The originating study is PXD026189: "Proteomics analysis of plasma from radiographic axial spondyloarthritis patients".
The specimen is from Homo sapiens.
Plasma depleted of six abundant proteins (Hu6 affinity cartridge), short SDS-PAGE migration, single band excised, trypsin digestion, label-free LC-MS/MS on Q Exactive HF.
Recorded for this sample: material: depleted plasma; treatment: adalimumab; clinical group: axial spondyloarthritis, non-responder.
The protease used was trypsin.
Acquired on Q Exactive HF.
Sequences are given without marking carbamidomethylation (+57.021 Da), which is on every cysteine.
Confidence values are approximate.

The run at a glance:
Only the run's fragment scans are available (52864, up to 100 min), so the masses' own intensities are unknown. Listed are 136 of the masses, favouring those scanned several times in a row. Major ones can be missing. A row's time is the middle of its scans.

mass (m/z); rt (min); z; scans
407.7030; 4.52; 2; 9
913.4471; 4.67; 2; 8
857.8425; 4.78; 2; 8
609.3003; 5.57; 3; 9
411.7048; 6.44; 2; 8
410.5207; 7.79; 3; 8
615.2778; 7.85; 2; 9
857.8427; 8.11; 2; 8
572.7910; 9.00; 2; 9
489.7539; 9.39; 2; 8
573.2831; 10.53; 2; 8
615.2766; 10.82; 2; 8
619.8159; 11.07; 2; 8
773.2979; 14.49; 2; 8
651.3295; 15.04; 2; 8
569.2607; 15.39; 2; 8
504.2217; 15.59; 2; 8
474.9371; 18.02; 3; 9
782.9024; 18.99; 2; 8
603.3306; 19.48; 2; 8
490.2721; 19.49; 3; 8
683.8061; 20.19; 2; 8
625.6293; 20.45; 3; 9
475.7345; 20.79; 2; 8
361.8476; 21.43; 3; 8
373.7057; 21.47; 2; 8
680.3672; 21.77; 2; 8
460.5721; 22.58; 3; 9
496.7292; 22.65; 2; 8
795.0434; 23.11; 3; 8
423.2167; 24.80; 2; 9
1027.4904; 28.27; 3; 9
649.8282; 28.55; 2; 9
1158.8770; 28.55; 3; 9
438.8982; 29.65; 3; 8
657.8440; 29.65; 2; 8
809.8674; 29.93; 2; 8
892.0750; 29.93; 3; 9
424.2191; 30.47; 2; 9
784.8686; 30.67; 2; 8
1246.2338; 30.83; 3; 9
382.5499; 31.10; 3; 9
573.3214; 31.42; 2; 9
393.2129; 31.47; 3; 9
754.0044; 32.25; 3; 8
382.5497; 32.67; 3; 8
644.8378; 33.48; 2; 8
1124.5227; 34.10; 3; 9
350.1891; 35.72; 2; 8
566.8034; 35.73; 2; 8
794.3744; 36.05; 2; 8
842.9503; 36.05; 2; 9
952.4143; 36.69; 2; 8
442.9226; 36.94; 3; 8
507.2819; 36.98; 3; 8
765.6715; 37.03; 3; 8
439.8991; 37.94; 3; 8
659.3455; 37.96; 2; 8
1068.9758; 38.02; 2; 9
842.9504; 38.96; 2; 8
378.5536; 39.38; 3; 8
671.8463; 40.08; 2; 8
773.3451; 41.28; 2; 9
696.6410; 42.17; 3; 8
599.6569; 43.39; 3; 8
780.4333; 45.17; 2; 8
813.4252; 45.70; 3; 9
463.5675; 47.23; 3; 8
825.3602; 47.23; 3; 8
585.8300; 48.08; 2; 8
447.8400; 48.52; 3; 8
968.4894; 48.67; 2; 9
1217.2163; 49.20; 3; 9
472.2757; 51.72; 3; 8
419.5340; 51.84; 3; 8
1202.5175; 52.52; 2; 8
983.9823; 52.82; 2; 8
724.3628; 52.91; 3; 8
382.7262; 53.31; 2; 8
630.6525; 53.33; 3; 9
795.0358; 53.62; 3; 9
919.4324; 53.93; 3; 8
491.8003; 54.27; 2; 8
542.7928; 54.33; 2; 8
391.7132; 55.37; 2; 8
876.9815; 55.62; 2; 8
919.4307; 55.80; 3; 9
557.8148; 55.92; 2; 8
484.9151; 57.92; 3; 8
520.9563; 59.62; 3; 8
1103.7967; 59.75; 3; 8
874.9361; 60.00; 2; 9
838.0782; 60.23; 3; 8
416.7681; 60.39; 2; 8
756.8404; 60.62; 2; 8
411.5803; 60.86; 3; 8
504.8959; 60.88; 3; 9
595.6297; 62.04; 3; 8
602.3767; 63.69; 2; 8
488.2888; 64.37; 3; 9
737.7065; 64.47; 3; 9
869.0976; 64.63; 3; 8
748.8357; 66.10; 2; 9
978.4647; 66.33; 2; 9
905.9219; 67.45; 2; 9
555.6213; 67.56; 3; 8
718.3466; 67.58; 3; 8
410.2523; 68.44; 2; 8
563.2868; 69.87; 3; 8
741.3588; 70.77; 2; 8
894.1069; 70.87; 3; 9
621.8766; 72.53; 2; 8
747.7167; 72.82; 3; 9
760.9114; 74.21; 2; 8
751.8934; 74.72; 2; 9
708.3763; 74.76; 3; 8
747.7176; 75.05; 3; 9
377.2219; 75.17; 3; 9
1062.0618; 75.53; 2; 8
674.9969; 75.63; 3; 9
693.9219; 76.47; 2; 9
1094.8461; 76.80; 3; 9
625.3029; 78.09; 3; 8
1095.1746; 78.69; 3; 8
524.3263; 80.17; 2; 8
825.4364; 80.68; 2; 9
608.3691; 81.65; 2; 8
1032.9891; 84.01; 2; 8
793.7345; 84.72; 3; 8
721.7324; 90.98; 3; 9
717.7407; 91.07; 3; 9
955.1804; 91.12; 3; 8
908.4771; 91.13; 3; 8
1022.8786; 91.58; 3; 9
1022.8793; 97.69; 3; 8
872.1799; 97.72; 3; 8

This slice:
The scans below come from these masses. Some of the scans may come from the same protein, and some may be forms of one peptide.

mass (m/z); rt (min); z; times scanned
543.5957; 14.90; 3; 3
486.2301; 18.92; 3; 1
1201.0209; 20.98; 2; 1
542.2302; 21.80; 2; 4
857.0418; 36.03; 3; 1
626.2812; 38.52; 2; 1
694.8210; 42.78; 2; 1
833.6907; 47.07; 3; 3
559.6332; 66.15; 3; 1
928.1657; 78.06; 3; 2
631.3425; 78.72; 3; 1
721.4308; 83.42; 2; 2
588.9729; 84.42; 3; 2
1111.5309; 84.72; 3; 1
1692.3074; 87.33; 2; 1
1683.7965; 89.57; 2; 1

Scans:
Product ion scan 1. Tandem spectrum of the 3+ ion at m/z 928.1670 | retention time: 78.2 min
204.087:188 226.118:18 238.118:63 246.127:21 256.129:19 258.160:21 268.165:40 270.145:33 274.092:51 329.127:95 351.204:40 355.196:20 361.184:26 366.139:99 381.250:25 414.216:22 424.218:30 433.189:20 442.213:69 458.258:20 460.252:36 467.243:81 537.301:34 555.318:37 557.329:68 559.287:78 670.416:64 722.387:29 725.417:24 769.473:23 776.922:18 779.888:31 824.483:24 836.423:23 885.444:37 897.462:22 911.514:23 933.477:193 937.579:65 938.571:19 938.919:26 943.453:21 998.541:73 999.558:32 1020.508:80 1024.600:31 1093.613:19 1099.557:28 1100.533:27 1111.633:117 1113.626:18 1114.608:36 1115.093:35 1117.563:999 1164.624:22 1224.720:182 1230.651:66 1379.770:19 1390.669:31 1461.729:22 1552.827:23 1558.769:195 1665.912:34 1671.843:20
Peaks accounted for: 361.184 y3+ +ADR; 460.252 y4+ +V; 722.387 y6+ +YV; 836.423 y7+ +N; 933.477 y8+ +P; 467.243 y8++; 1020.508 y9+ +S; 1117.563 y10+ +P; 559.287 y10++; 1230.651 y11+ +L; 1390.669 y12+ +C; 1461.729 y13+ +A; 1558.769 y14+ +P; 779.888 y14++; 1671.843 y15+ +I; 1114.608 y20++; 555.318 b6+; 1111.633 b11+; 1224.720 b12+ +I; 1552.827 b15+ +PAC; 776.922 b15++; 1665.912 b16+ +L; 1099.557 y10-H2O+; 1100.533 y10-NH3+; 270.145 b3-H2O+; 537.301 b6-H2O+; 1093.613 b11-H2O+; 238.118 int. SPA-H2O; 256.129 int. SPA; 268.165 int. PAV; 329.127 int. PAC; 355.196 int. SPAV; 381.250 int. PAVI; 442.213 int. IPAC; 458.258 int. ITDK
Shortlist:
1. LSSPAVITDKVIPACLPSPNYVVADR (confidence 0.99)

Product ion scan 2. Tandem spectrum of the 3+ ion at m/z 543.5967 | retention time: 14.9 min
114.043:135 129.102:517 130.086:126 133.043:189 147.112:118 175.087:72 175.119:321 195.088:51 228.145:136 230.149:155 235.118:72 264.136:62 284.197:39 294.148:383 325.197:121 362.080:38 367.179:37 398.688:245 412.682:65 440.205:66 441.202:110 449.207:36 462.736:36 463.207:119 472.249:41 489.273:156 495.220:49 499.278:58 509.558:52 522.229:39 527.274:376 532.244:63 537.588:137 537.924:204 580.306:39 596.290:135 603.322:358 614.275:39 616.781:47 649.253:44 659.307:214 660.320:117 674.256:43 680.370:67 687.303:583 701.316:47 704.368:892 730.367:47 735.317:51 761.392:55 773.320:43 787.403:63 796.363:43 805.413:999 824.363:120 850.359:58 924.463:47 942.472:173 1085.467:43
Peaks accounted for: 175.119 y1+ +R; 489.273 y4+ +SQV; 603.322 y5+ +N; 704.368 y6+ +T; 805.413 y7+ +T; 942.472 y8+ +H; 701.316 y11++ +PW(ox)C; 228.145 b2+ +RA; 325.197 b3+ +P; 527.274 b4+ +W(ox); 264.136 b4++; 687.303 b5+ +C; 824.363 b6+ +H; 412.682 b6++; 463.207 b7++ +T; 614.275 b10++ +TNS; 472.249 y4-NH3+; 787.403 y7-H2O+; 924.463 y8-H2O+; 462.736 y8-H2O++; 1085.467 y9-NH3+; 499.278 a4+; 659.307 a5+; 796.363 a6+; 537.588 precursor-H2O+++; 537.924 precursor-NH3+++; 133.043 immonium C(cam)
Shortlist:
1. RAPW(ox)CHTTNSQVR (confidence 0.75)

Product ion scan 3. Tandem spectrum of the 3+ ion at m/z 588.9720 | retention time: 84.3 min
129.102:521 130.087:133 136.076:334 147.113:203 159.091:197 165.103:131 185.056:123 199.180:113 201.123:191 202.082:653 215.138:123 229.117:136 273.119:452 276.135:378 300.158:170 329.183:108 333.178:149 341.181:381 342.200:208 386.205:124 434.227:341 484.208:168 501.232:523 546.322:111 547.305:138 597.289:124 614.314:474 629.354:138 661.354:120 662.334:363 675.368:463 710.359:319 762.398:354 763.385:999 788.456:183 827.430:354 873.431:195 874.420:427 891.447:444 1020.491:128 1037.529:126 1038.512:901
Peaks accounted for: 147.113 y1+ +K; 333.178 y3+ +GQ(deam); 434.227 y4+ +T; 547.305 y5+ +L; 662.334 y6+ +D; 763.385 y7+ +T; 891.447 y8+ +Q; 1038.512 y9+ +F; 202.082 b2+ +SN; 273.119 b3+ +A; 386.205 b4+ +L; 501.232 b5+ +D; 614.314 b6+ +I; 129.102 y1-H2O+; 130.087 y1-NH3+; 873.431 y8-H2O+; 874.420 y8-NH3+; 1020.491 y9-H2O+; 185.056 b2-NH3+; 484.208 b5-NH3+; 597.289 b6-NH3+; 201.123 int. LD-CO; 215.138 int. LT; 229.117 int. LD; 276.135 int. FQ; 300.158 int. ALD; 342.200 int. LDI
Shortlist:
1. SNALDIIFQTDLTGQ(deam)K (confidence 0.98)

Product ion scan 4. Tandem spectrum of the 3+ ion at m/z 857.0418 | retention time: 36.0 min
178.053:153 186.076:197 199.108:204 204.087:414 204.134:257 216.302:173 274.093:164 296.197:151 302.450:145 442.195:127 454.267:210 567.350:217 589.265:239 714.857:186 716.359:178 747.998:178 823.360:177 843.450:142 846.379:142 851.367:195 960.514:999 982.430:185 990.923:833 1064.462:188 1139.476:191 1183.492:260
Peaks accounted for: 204.134 y2+ +GK; 846.379 y7+; 990.923 y16++; 1064.462 y17++ +F; 823.360 y20+++ +PEN; 199.108 b2+ +TP; 442.195 b4+ +EN; 589.265 b5+ +F; 1183.492 b19++; 982.430 y16-NH3++; 851.367 precursor-NH3+++
Shortlist:
1. TPENFPCKN(deam)LDENYCRNPDGK (confidence 0.50)
2. TPENFPCKNLDEN(deam)YCRNPDGK (confidence 0.15)
3. TPENFPCKNLDENYCRN(deam)PDGK (confidence 0.15)

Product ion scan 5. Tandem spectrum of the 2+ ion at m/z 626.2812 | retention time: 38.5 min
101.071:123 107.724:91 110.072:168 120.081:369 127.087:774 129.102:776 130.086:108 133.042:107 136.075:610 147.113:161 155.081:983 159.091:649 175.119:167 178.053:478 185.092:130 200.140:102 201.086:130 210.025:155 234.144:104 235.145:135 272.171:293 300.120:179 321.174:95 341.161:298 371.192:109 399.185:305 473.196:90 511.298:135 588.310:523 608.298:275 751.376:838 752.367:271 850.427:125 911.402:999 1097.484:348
Peaks accounted for: 175.119 y1+ +R; 272.171 y2+ +P; 588.310 y5+ +TTN; 751.376 y6+ +Y; 911.402 y7+ +C; 1097.484 y8+ +W; 155.081 b2+ +GP; 341.161 b3+ +W; 127.087 a2+; 133.042 immonium C(cam); 136.075 immonium Y; 159.091 immonium W
Shortlist:
1. GPWCYTTNPR (confidence 0.99)

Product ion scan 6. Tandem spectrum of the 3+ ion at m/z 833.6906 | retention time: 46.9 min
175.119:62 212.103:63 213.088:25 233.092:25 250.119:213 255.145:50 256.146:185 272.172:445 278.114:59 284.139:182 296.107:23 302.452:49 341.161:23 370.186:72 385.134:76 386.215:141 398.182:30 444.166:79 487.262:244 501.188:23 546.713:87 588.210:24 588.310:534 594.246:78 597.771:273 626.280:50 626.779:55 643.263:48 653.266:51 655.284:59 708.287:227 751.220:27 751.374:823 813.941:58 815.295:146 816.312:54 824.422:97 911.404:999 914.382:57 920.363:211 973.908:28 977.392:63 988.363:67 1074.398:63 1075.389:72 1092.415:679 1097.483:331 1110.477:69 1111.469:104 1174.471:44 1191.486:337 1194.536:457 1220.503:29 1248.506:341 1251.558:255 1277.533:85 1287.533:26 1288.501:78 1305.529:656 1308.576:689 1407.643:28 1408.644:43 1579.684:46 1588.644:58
Compared with scan 5, this peptide measures about 1247.50 Da heavier. Shared peaks include scan 5's y1+, y2+, y5+, y6+, y7+ and y8+. Shifted by that mass: scan 5's b3+ to 1588.644 (b14+ here).
Peaks accounted for: 175.119 y1+ +R; 272.172 y2+ +P; 386.215 y3+ +N; 487.262 y4+ +T; 588.310 y5+ +T; 751.374 y6+ +Y; 911.404 y7+ +C; 1097.483 y8+ +W; 1194.536 y9+ +P; 597.771 y9++; 1251.558 y10+ +G; 626.280 y10++; 1308.576 y11+ +G; 1407.643 y12+ +V; 1579.684 y14+ +GD; 1111.469 y19++; 278.114 b2+ +NY; 594.246 b4+ +CR; 708.287 b5+ +N; 920.363 b7+ +PD; 977.392 b8+ +G; 1092.415 b9+ +D; 546.713 b9++; 1191.486 b10+ +V; 1248.506 b11+ +G; 1305.529 b12+ +G; 653.266 b12++; 1588.644 b14+ +PW; 255.145 y2-NH3+; 1074.398 b9-H2O+; 1075.389 b9-NH3+; 1288.501 b12-NH3+; 250.119 a2+; 1220.503 a11+; 1277.533 a12+; 212.103 int. NP; 213.088 int. PD; 256.146 int. PW-CO; 284.139 int. PW; 341.161 int. GPW; 385.134 int. PDGD; 398.182 int. GGPW; 444.166 int. PWC; 501.188 int. GPWC; 626.779 y10++ 13C; 1408.644 y12+ 13C
Shortlist:
1. NYCRNPDGDVGGPWCYTTNPR (confidence 0.99)

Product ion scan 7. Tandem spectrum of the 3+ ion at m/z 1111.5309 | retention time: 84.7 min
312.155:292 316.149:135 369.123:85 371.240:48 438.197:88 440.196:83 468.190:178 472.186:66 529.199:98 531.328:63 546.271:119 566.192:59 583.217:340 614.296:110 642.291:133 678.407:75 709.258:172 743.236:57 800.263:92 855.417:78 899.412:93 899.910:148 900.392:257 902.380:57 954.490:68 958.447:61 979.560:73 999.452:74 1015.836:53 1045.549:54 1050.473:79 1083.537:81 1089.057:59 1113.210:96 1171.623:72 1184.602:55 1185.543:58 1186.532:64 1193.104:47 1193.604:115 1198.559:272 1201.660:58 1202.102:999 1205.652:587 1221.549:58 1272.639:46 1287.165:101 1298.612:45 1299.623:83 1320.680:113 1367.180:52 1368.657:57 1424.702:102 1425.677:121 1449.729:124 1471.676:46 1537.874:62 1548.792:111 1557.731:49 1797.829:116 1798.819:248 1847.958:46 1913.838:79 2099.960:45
Peaks accounted for: 531.328 y5+; 678.407 y6+ +F; 979.560 y9+ +STL; 1205.652 y11+ +PE; 1320.680 y12+ +D; 1449.729 y13+ +E; 1548.792 y14+ +V; 1847.958 y17+ +NGK; 1045.549 y19++ +IE; 1089.057 y20++ +S; 1202.102 y22++ +PE; 1287.165 y24++ +GI; 1367.180 y25++ +C; 1424.702 y26++ +D; 1193.104 y22-H2O++; 1193.604 y22-NH3++; 369.123 b3-NH3+; 468.190 b4-NH3+; 583.217 b5-NH3+; 800.263 b7-NH3+; 312.155 int. PVD; 472.186 int. PVDC; 642.291 int. PVDCGI
Shortlist:
1. CQPVDCGIPESIENGKVEDPESTLFGSVIR (confidence 0.90)
Further peaks fit a co-eluting peptide: SLDFNTLVDNISVDPETGDLWVGCHPNGMK, charge 3, m/z 1110.85; its peaks: 316.149 b3+; 546.271 y5+; 999.452 y9+; 1298.612 y11+

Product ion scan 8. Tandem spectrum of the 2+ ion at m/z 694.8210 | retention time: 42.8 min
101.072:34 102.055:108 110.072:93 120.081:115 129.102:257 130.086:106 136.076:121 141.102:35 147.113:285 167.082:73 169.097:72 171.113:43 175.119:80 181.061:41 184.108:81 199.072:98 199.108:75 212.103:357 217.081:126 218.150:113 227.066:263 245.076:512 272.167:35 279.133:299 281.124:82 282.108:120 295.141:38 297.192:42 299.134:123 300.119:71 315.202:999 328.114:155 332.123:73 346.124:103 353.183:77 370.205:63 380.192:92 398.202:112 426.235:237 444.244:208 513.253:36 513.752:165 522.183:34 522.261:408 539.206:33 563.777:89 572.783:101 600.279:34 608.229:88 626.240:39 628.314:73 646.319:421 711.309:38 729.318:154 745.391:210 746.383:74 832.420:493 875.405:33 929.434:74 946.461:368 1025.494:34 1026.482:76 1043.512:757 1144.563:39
Peaks accounted for: 147.113 y1+ +K; 218.150 y2+ +A; 315.202 y3+ +P; 444.244 y4+ +E; 646.319 y5+ +W(ox); 745.391 y6+ +V; 832.420 y7+ +S; 946.461 y8+ +N; 1043.512 y9+ +P; 522.261 y9++; 1144.563 y10+ +T; 572.783 y10++; 245.076 b2+ +ED; 346.124 b3+ +T; 129.102 y1-H2O+; 130.086 y1-NH3+; 297.192 y3-H2O+; 426.235 y4-H2O+; 628.314 y5-H2O+; 929.434 y8-NH3+; 1026.482 y9-NH3+; 513.253 y9-H2O++; 513.752 y9-NH3++; 563.777 y10-H2O++; 227.066 b2-H2O+; 328.114 b3-H2O+; 539.206 b5-H2O+; 626.240 b6-H2O+; 102.055 a1+; 217.081 a2+; 141.102 int. PA-CO; 169.097 int. PA; 171.113 int. TP-CO; 184.108 int. PN-CO; 199.108 int. TP; 212.103 int. PN; 281.124 int. PNS-H2O; 299.134 int. PNS; 332.123 int. W(ox)E; 398.202 int. PNSV; 600.279 int. PNSVW(ox); 729.318 int. PNSVW(ox)E
Shortlist:
1. EDTPNSVW(ox)EPAK (confidence 0.90)

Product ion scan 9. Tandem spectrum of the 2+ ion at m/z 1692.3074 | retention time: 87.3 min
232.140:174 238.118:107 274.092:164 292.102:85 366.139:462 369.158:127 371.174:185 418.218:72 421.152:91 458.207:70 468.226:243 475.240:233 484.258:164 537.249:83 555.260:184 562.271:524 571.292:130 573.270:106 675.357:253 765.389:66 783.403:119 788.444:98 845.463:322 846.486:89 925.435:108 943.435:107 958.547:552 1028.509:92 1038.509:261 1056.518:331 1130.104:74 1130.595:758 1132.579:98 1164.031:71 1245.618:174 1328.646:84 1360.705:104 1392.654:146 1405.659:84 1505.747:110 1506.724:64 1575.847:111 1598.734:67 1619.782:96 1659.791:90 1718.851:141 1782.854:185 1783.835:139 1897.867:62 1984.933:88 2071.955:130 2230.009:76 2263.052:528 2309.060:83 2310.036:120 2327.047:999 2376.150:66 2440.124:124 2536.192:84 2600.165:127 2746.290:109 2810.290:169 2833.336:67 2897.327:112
Peaks accounted for: 232.140 y2+ +GR; 418.218 y3+ +W; 475.240 y4+ +G; 562.271 y5+ +S; 675.357 y6+ +I; 788.444 y7+ +L; 845.463 y8+ +G; 958.547 y9+ +L; 1130.595 y11+ +GD; 1245.618 y12+ +D; 1392.654 y13+ +M(ox); 1505.747 y14+ +L; 1619.782 y15+ +N; 1782.854 y16+ +Y; 1897.867 y17+ +D; 2071.955 y19+ +SS; 2230.009 y21+ +GT; 2327.047 y22+ +P; 1164.031 y22++; 2440.124 y23+ +L; 2600.165 y24+ +C; 2810.290 y26+ +PI; 1405.659 y26++; 2897.327 y27+ +S; 573.270 b6+; 783.403 b8+ +PI; 943.435 b9+ +C; 1056.518 b10+ +L; 2310.036 b22+; 458.207 y4-NH3+; 1718.851 y16-CH4SO+; 2263.052 y22-CH4SO+; 2309.060 y22-H2O+; 2376.150 y23-CH4SO+; 2833.336 y27-CH4SO+; 369.158 b4-H2O+; 468.226 b5-H2O+; 555.260 b6-H2O+; 765.389 b8-H2O+; 925.435 b9-H2O+; 1038.509 b10-H2O+; 1659.791 precursor-CH4SO++; 371.174 int. PIC; 484.258 int. PICL
Shortlist:
1. MGPTVSPICLPGTSSDYNLM(ox)DGDLGLISGWGR via the M+1 peak (confidence 0.90)

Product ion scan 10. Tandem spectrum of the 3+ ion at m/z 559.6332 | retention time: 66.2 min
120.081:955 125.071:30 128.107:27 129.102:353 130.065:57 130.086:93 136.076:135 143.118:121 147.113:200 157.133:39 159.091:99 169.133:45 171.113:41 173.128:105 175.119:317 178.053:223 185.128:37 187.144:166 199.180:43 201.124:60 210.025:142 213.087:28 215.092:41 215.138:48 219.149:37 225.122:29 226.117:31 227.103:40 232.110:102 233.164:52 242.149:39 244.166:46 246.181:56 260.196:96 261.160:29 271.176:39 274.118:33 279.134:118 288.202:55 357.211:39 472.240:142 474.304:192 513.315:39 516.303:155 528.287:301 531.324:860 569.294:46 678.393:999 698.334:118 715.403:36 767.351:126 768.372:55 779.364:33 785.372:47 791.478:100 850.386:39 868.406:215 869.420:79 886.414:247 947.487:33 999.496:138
Peaks accounted for: 175.119 y1+ +R; 288.202 y2+ +I; 474.304 y4+ +SV; 531.324 y5+ +G; 678.393 y6+ +F; 791.478 y7+ +L; 357.211 b3+ +KVE; 472.240 b4+ +D; 569.294 b5+ +P; 698.334 b6+ +E; 785.372 b7+ +S; 886.414 b8+ +T; 999.496 b9+ +L; 271.176 y2-NH3+; 513.315 y5-H2O+; 767.351 b7-H2O+; 868.406 b8-H2O+; 187.144 int. TL-CO; 213.087 int. DP; 215.138 int. TL; 227.103 int. PE; 233.164 int. LF-CO; 261.160 int. LF; 120.081 immonium F
Shortlist:
1. KVEDPESTLFGSVIR (confidence 0.99)

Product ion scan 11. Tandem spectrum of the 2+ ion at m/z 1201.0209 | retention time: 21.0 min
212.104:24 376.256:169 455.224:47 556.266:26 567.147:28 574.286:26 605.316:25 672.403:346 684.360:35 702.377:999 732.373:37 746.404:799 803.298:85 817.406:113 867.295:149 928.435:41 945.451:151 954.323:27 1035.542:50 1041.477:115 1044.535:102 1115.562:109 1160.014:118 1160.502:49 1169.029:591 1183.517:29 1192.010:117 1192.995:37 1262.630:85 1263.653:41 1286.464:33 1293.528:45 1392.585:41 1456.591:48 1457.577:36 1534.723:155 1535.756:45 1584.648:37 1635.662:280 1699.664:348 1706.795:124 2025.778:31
Peaks accounted for: 376.256 y3+ +KTK; 605.316 y5+ +ND; 702.377 y6+ +P; 817.406 y7+ +D; 945.451 y8+ +Q; 1044.535 y9+ +V; 1115.562 y10+ +A; 1262.630 y11+ +F; 1534.723 y15+; 1706.795 y17+ +GD; 1041.477 y20++ +SCK; 567.147 b5+; 867.295 b8+ +KGD; 954.323 b9+ +S; 1286.464 b13+; 1456.591 b15+ +AV; 1584.648 b16+ +Q; 1699.664 b17+ +D; 2025.778 b20+ +PND; 684.360 y6-H2O+; 928.435 y8-NH3+; 803.298 b8-CH4SO+; 1392.585 b15-CH4SO+; 1635.662 b17-CH4SO+; 1192.010 precursor-H2O++; 455.224 int. PNDK; 556.266 int. PNDKT
Shortlist:
1. GM(ox)DSCKGDSGGAFAVQDPNDKTK (confidence 0.99)

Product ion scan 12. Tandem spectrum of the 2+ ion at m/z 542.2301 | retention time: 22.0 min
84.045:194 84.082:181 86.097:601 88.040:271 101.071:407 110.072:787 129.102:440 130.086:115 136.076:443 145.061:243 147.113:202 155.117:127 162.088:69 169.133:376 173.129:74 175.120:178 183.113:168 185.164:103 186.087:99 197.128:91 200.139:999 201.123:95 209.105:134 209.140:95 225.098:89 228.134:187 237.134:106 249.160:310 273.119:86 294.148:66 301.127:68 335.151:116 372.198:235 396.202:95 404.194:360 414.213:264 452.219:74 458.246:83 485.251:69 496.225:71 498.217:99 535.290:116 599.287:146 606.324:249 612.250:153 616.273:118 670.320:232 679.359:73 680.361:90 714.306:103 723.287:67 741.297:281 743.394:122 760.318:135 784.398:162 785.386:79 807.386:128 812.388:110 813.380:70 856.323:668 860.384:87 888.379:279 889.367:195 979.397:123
Peaks accounted for: 175.120 y1+ +R; 335.151 y2+ +C; 498.217 y3+ +Y; 612.250 y4+ +N; 741.297 y5+ +E; 856.323 y6+ +D; 228.134 b2+ +NL; 723.287 y5-H2O+; 200.139 a2+; 84.045 immonium E-H2O; 86.097 immonium L/I; 88.040 immonium D; 136.076 immonium Y
Shortlist:
1. NLDENYCR (confidence 0.99)
Further peaks fit a co-eluting peptide: LYHAFSAM(ox)K, charge 2, m/z 542.27; its peaks: 147.113 y1+; 294.148 y2+; 414.213 b3+; 452.219 y4+; 485.251 b4+; 599.287 y5+; 670.320 y6+; 807.386 y7+

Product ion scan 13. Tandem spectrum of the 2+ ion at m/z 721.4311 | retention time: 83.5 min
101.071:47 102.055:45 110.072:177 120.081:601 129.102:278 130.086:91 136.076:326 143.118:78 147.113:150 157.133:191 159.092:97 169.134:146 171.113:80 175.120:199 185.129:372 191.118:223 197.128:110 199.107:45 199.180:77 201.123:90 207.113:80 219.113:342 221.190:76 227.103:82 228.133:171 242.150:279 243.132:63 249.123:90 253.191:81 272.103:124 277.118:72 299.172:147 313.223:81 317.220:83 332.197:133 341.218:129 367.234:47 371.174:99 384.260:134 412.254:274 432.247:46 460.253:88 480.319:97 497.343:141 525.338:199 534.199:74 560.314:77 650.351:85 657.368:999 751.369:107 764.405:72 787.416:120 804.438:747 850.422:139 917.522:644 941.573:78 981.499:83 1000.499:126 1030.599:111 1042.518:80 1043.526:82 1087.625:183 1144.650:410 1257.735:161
Peaks accounted for: 175.120 y1+ +R; 560.314 y5+; 657.368 y6+ +P; 804.438 y7+ +F; 917.522 y8+ +L; 1030.599 y9+ +L; 1087.625 y10+ +G; 1144.650 y11+ +G; 1257.735 y12+ +L; 185.129 b2+ +IA; 412.254 b5+ +LGG; 525.338 b6+ +L; 787.416 y7-NH3+; 157.133 a2+; 384.260 a5+; 497.343 a6+; 143.118 int. LG-CO; 171.113 int. LG; 228.133 int. NL; 242.150 int. ALG; 299.172 int. ALGG; 341.218 int. LGGL; 120.081 immonium F
Shortlist:
1. IALGGLLFPASNLR (confidence 0.99)

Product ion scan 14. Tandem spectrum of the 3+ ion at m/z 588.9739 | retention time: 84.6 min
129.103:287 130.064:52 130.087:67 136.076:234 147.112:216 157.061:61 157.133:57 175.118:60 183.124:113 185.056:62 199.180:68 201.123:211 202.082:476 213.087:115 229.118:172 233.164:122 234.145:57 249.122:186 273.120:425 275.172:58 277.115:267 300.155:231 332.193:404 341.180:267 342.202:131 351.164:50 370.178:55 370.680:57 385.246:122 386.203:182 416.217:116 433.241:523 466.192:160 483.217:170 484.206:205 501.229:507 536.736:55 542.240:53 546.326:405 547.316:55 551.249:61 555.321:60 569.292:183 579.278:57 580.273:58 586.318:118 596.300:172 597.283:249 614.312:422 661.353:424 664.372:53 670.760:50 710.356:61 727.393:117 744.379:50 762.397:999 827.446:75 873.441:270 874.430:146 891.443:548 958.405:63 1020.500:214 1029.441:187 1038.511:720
The same precursor as scan 3 and at about the same time. A modification may sit on another residue here, which would move the fragments between the two sites. The peaks in common include scan 3's b2+, b3+, b4+, b5+, b6+, y1+, y8+ and y9+.
Peaks accounted for: 147.112 y1+ +K; 275.172 y2+ +Q; 332.193 y3+ +G; 433.241 y4+ +T; 546.326 y5+ +L; 661.353 y6+ +D; 762.397 y7+ +T; 891.443 y8+ +Q(deam); 1038.511 y9+ +F; 202.082 b2+ +SN; 273.120 b3+ +A; 386.203 b4+ +L; 501.229 b5+ +D; 614.312 b6+ +I; 727.393 b7+ +I; 129.103 y1-H2O+; 130.087 y1-NH3+; 416.217 y4-NH3+; 744.379 y7-H2O+; 873.441 y8-H2O+; 1020.500 y9-H2O+; 185.056 b2-NH3+; 483.217 b5-H2O+; 484.206 b5-NH3+; 596.300 b6-H2O+; 597.283 b6-NH3+; 586.318 a6+; 201.123 int. LD-CO; 229.118 int. LD; 300.155 int. ALD; 342.202 int. LDI
Shortlist:
1. SNALDIIFQ(deam)TDLTGQK (confidence 0.99)

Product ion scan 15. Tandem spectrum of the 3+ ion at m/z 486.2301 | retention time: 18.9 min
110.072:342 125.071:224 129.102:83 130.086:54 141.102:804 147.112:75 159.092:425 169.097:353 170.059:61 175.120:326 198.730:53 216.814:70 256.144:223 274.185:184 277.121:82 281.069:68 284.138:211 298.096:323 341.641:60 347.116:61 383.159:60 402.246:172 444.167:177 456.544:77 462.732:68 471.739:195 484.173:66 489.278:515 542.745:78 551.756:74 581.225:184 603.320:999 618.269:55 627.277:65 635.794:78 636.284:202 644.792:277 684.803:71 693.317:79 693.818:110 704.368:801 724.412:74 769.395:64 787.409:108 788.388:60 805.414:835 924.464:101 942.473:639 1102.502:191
Peaks accounted for: 175.120 y1+ +R; 274.185 y2+ +V; 402.246 y3+ +Q; 489.278 y4+ +S; 603.320 y5+ +N; 704.368 y6+ +T; 805.414 y7+ +T; 942.473 y8+ +H; 471.739 y8++; 1102.502 y9+ +C; 551.756 y9++; 644.792 y10++ +W; 693.317 y11++ +P; 169.097 b2+ +AP; 787.409 y7-H2O+; 788.388 y7-NH3+; 924.464 y8-H2O+; 462.732 y8-H2O++; 542.745 y9-H2O++; 635.794 y10-H2O++; 636.284 y10-NH3++; 684.803 y11-NH3++; 141.102 a2+; 256.144 int. PW-CO; 284.138 int. PW; 298.096 int. CH; 347.116 int. WC; 444.167 int. PWC; 484.173 int. WCH; 581.225 int. PWCH; 110.072 immonium H; 159.092 immonium W; 693.818 y11++ 13C
Shortlist:
1. APWCHTTNSQVR (confidence 0.99)

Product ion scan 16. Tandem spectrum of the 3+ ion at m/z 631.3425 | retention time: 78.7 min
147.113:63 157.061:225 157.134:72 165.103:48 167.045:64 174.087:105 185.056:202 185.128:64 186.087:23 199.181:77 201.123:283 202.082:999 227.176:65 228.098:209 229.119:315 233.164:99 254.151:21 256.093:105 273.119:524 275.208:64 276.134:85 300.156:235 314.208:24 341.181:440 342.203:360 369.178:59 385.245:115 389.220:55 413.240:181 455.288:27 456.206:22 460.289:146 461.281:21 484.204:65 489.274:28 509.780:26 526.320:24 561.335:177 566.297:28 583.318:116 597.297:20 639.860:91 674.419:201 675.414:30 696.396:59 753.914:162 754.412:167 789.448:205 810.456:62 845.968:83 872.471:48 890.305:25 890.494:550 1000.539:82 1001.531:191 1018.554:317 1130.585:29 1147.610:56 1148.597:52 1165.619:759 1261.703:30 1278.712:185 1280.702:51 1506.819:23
Compared with scan 14, this peptide measures about 127.11 Da heavier. The peaks in common include scan 14's b2+, b3+ and y1+. Moved by the same mass: that scan's y8+ to 1018.554 (y9+ here), y9+ to 1165.619 (y10+ here).
Peaks accounted for: 147.113 y1+ +K; 275.208 y2+ +K; 460.289 y4+ +GQ; 561.335 y5+ +T; 674.419 y6+ +L; 789.448 y7+ +D; 890.494 y8+ +T; 1018.554 y9+ +Q; 509.780 y9++; 1165.619 y10+ +F; 583.318 y10++; 1278.712 y11+ +I; 639.860 y11++; 696.396 y12++ +I; 1506.819 y13+ +D; 753.914 y13++; 810.456 y14++ +L; 845.968 y15++ +A; 202.082 b2+ +SN; 273.119 b3+ +A; 1000.539 y9-H2O+; 1001.531 y9-NH3+; 1147.610 y10-H2O+; 1148.597 y10-NH3+; 185.056 b2-NH3+; 256.093 b3-NH3+; 369.178 b4-NH3+; 484.204 b5-NH3+; 174.087 a2+; 157.134 int. AL-CO; 185.128 int. AL; 186.087 int. NA; 199.181 int. II-CO; 201.123 int. LD-CO; 227.176 int. II; 229.119 int. LD; 276.134 int. FQ; 300.156 int. ALD; 342.203 int. LDI; 389.220 int. IFQ; 413.240 int. ALDI; 455.288 int. LDII; 489.274 int. DIIF; 754.412 y13++ 13C
Shortlist:
1. SNALDIIFQTDLTGQKK (confidence 0.99)

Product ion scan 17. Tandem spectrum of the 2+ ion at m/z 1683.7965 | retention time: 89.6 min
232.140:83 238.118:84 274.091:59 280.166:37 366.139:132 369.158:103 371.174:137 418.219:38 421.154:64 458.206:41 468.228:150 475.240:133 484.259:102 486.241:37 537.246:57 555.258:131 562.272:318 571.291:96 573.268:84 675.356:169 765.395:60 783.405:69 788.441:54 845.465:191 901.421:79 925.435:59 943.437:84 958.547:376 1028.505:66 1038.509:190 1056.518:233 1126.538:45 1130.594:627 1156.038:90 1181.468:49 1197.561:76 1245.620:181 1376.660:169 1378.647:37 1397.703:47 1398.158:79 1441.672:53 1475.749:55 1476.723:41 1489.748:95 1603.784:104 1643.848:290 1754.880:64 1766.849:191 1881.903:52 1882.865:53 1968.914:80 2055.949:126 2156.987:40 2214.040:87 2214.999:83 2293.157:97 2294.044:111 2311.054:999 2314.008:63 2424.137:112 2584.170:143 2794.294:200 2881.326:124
Peaks accounted for: 232.140 y2+ +GR; 418.219 y3+ +W; 475.240 y4+ +G; 562.272 y5+ +S; 675.356 y6+ +I; 788.441 y7+ +L; 845.465 y8+ +G; 958.547 y9+ +L; 1130.594 y11+ +GD; 1245.620 y12+ +D; 1376.660 y13+ +M; 1489.748 y14+ +L; 1603.784 y15+ +N; 1766.849 y16+ +Y; 1968.914 y18+ +SD; 2055.949 y19+ +S; 2156.987 y20+ +T; 2311.054 y22+ +PG; 1156.038 y22++; 2424.137 y23+ +L; 2584.170 y24+ +C; 2794.294 y26+ +PI; 2881.326 y27+ +S; 486.241 b5+; 573.268 b6+ +S; 783.405 b8+ +PI; 943.437 b9+ +C; 1056.518 b10+ +L; 369.158 b4-H2O+; 468.228 b5-H2O+; 555.258 b6-H2O+; 765.395 b8-H2O+; 925.435 b9-H2O+; 1038.509 b10-H2O+; 371.174 int. PIC; 458.206 int. SPIC; 484.259 int. PICL
Shortlist:
1. MGPTVSPICLPGTSSDYNLMDGDLGLISGWGR (confidence 0.99)

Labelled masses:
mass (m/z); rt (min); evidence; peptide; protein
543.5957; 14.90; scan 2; RAPW(ox)CHTTNSQVR (uncertain); PLG, if the peptide is right
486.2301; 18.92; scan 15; APWCHTTNSQVR; PLG
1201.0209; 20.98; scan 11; GM(ox)DSCKGDSGGAFAVQDPNDKTK; C1S
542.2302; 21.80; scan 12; NLDENYCR; PLG
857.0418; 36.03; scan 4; TPENFPCKN(deam)LDENYCRNPDGK (site uncertain); PLG
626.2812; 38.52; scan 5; GPWCYTTNPR; PLG
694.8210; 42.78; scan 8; EDTPNSVW(ox)EPAK; C1S
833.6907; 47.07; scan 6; NYCRNPDGDVGGPWCYTTNPR; PLG
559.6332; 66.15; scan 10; KVEDPESTLFGSVIR; C1S
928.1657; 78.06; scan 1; LSSPAVITDKVIPACLPSPNYVVADR; PLG
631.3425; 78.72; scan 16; SNALDIIFQTDLTGQKK; C1S
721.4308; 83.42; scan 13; IALGGLLFPASNLR; SHBG
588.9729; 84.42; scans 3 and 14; SNALDIIFQ(deam)TDLTGQK; C1S
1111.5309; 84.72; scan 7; CQPVDCGIPESIENGKVEDPESTLFGSVIR; C1S
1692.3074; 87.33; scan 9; MGPTVSPICLPGTSSDYNLM(ox)DGDLGLISGWGR via the M+1 peak; C1S
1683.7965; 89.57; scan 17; MGPTVSPICLPGTSSDYNLMDGDLGLISGWGR; C1S

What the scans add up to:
- Scans 1, 4, 5, 6, 12 and 15: 6 peptides of Plasminogen (PLG, P00747). These scans cover residues 310-330, 332-343, 529-549 and 671-696 of its 810 residues. Scan 2 may belong here too.
- Scans 3, 7, 8, 9, 10, 11, 14, 16 and 17: 7 peptides of Complement C1s subcomponent (C1S, P09871). These scans cover residues 265-281, 297-308, 354-383, 541-572 and 624-646 of its 688 residues.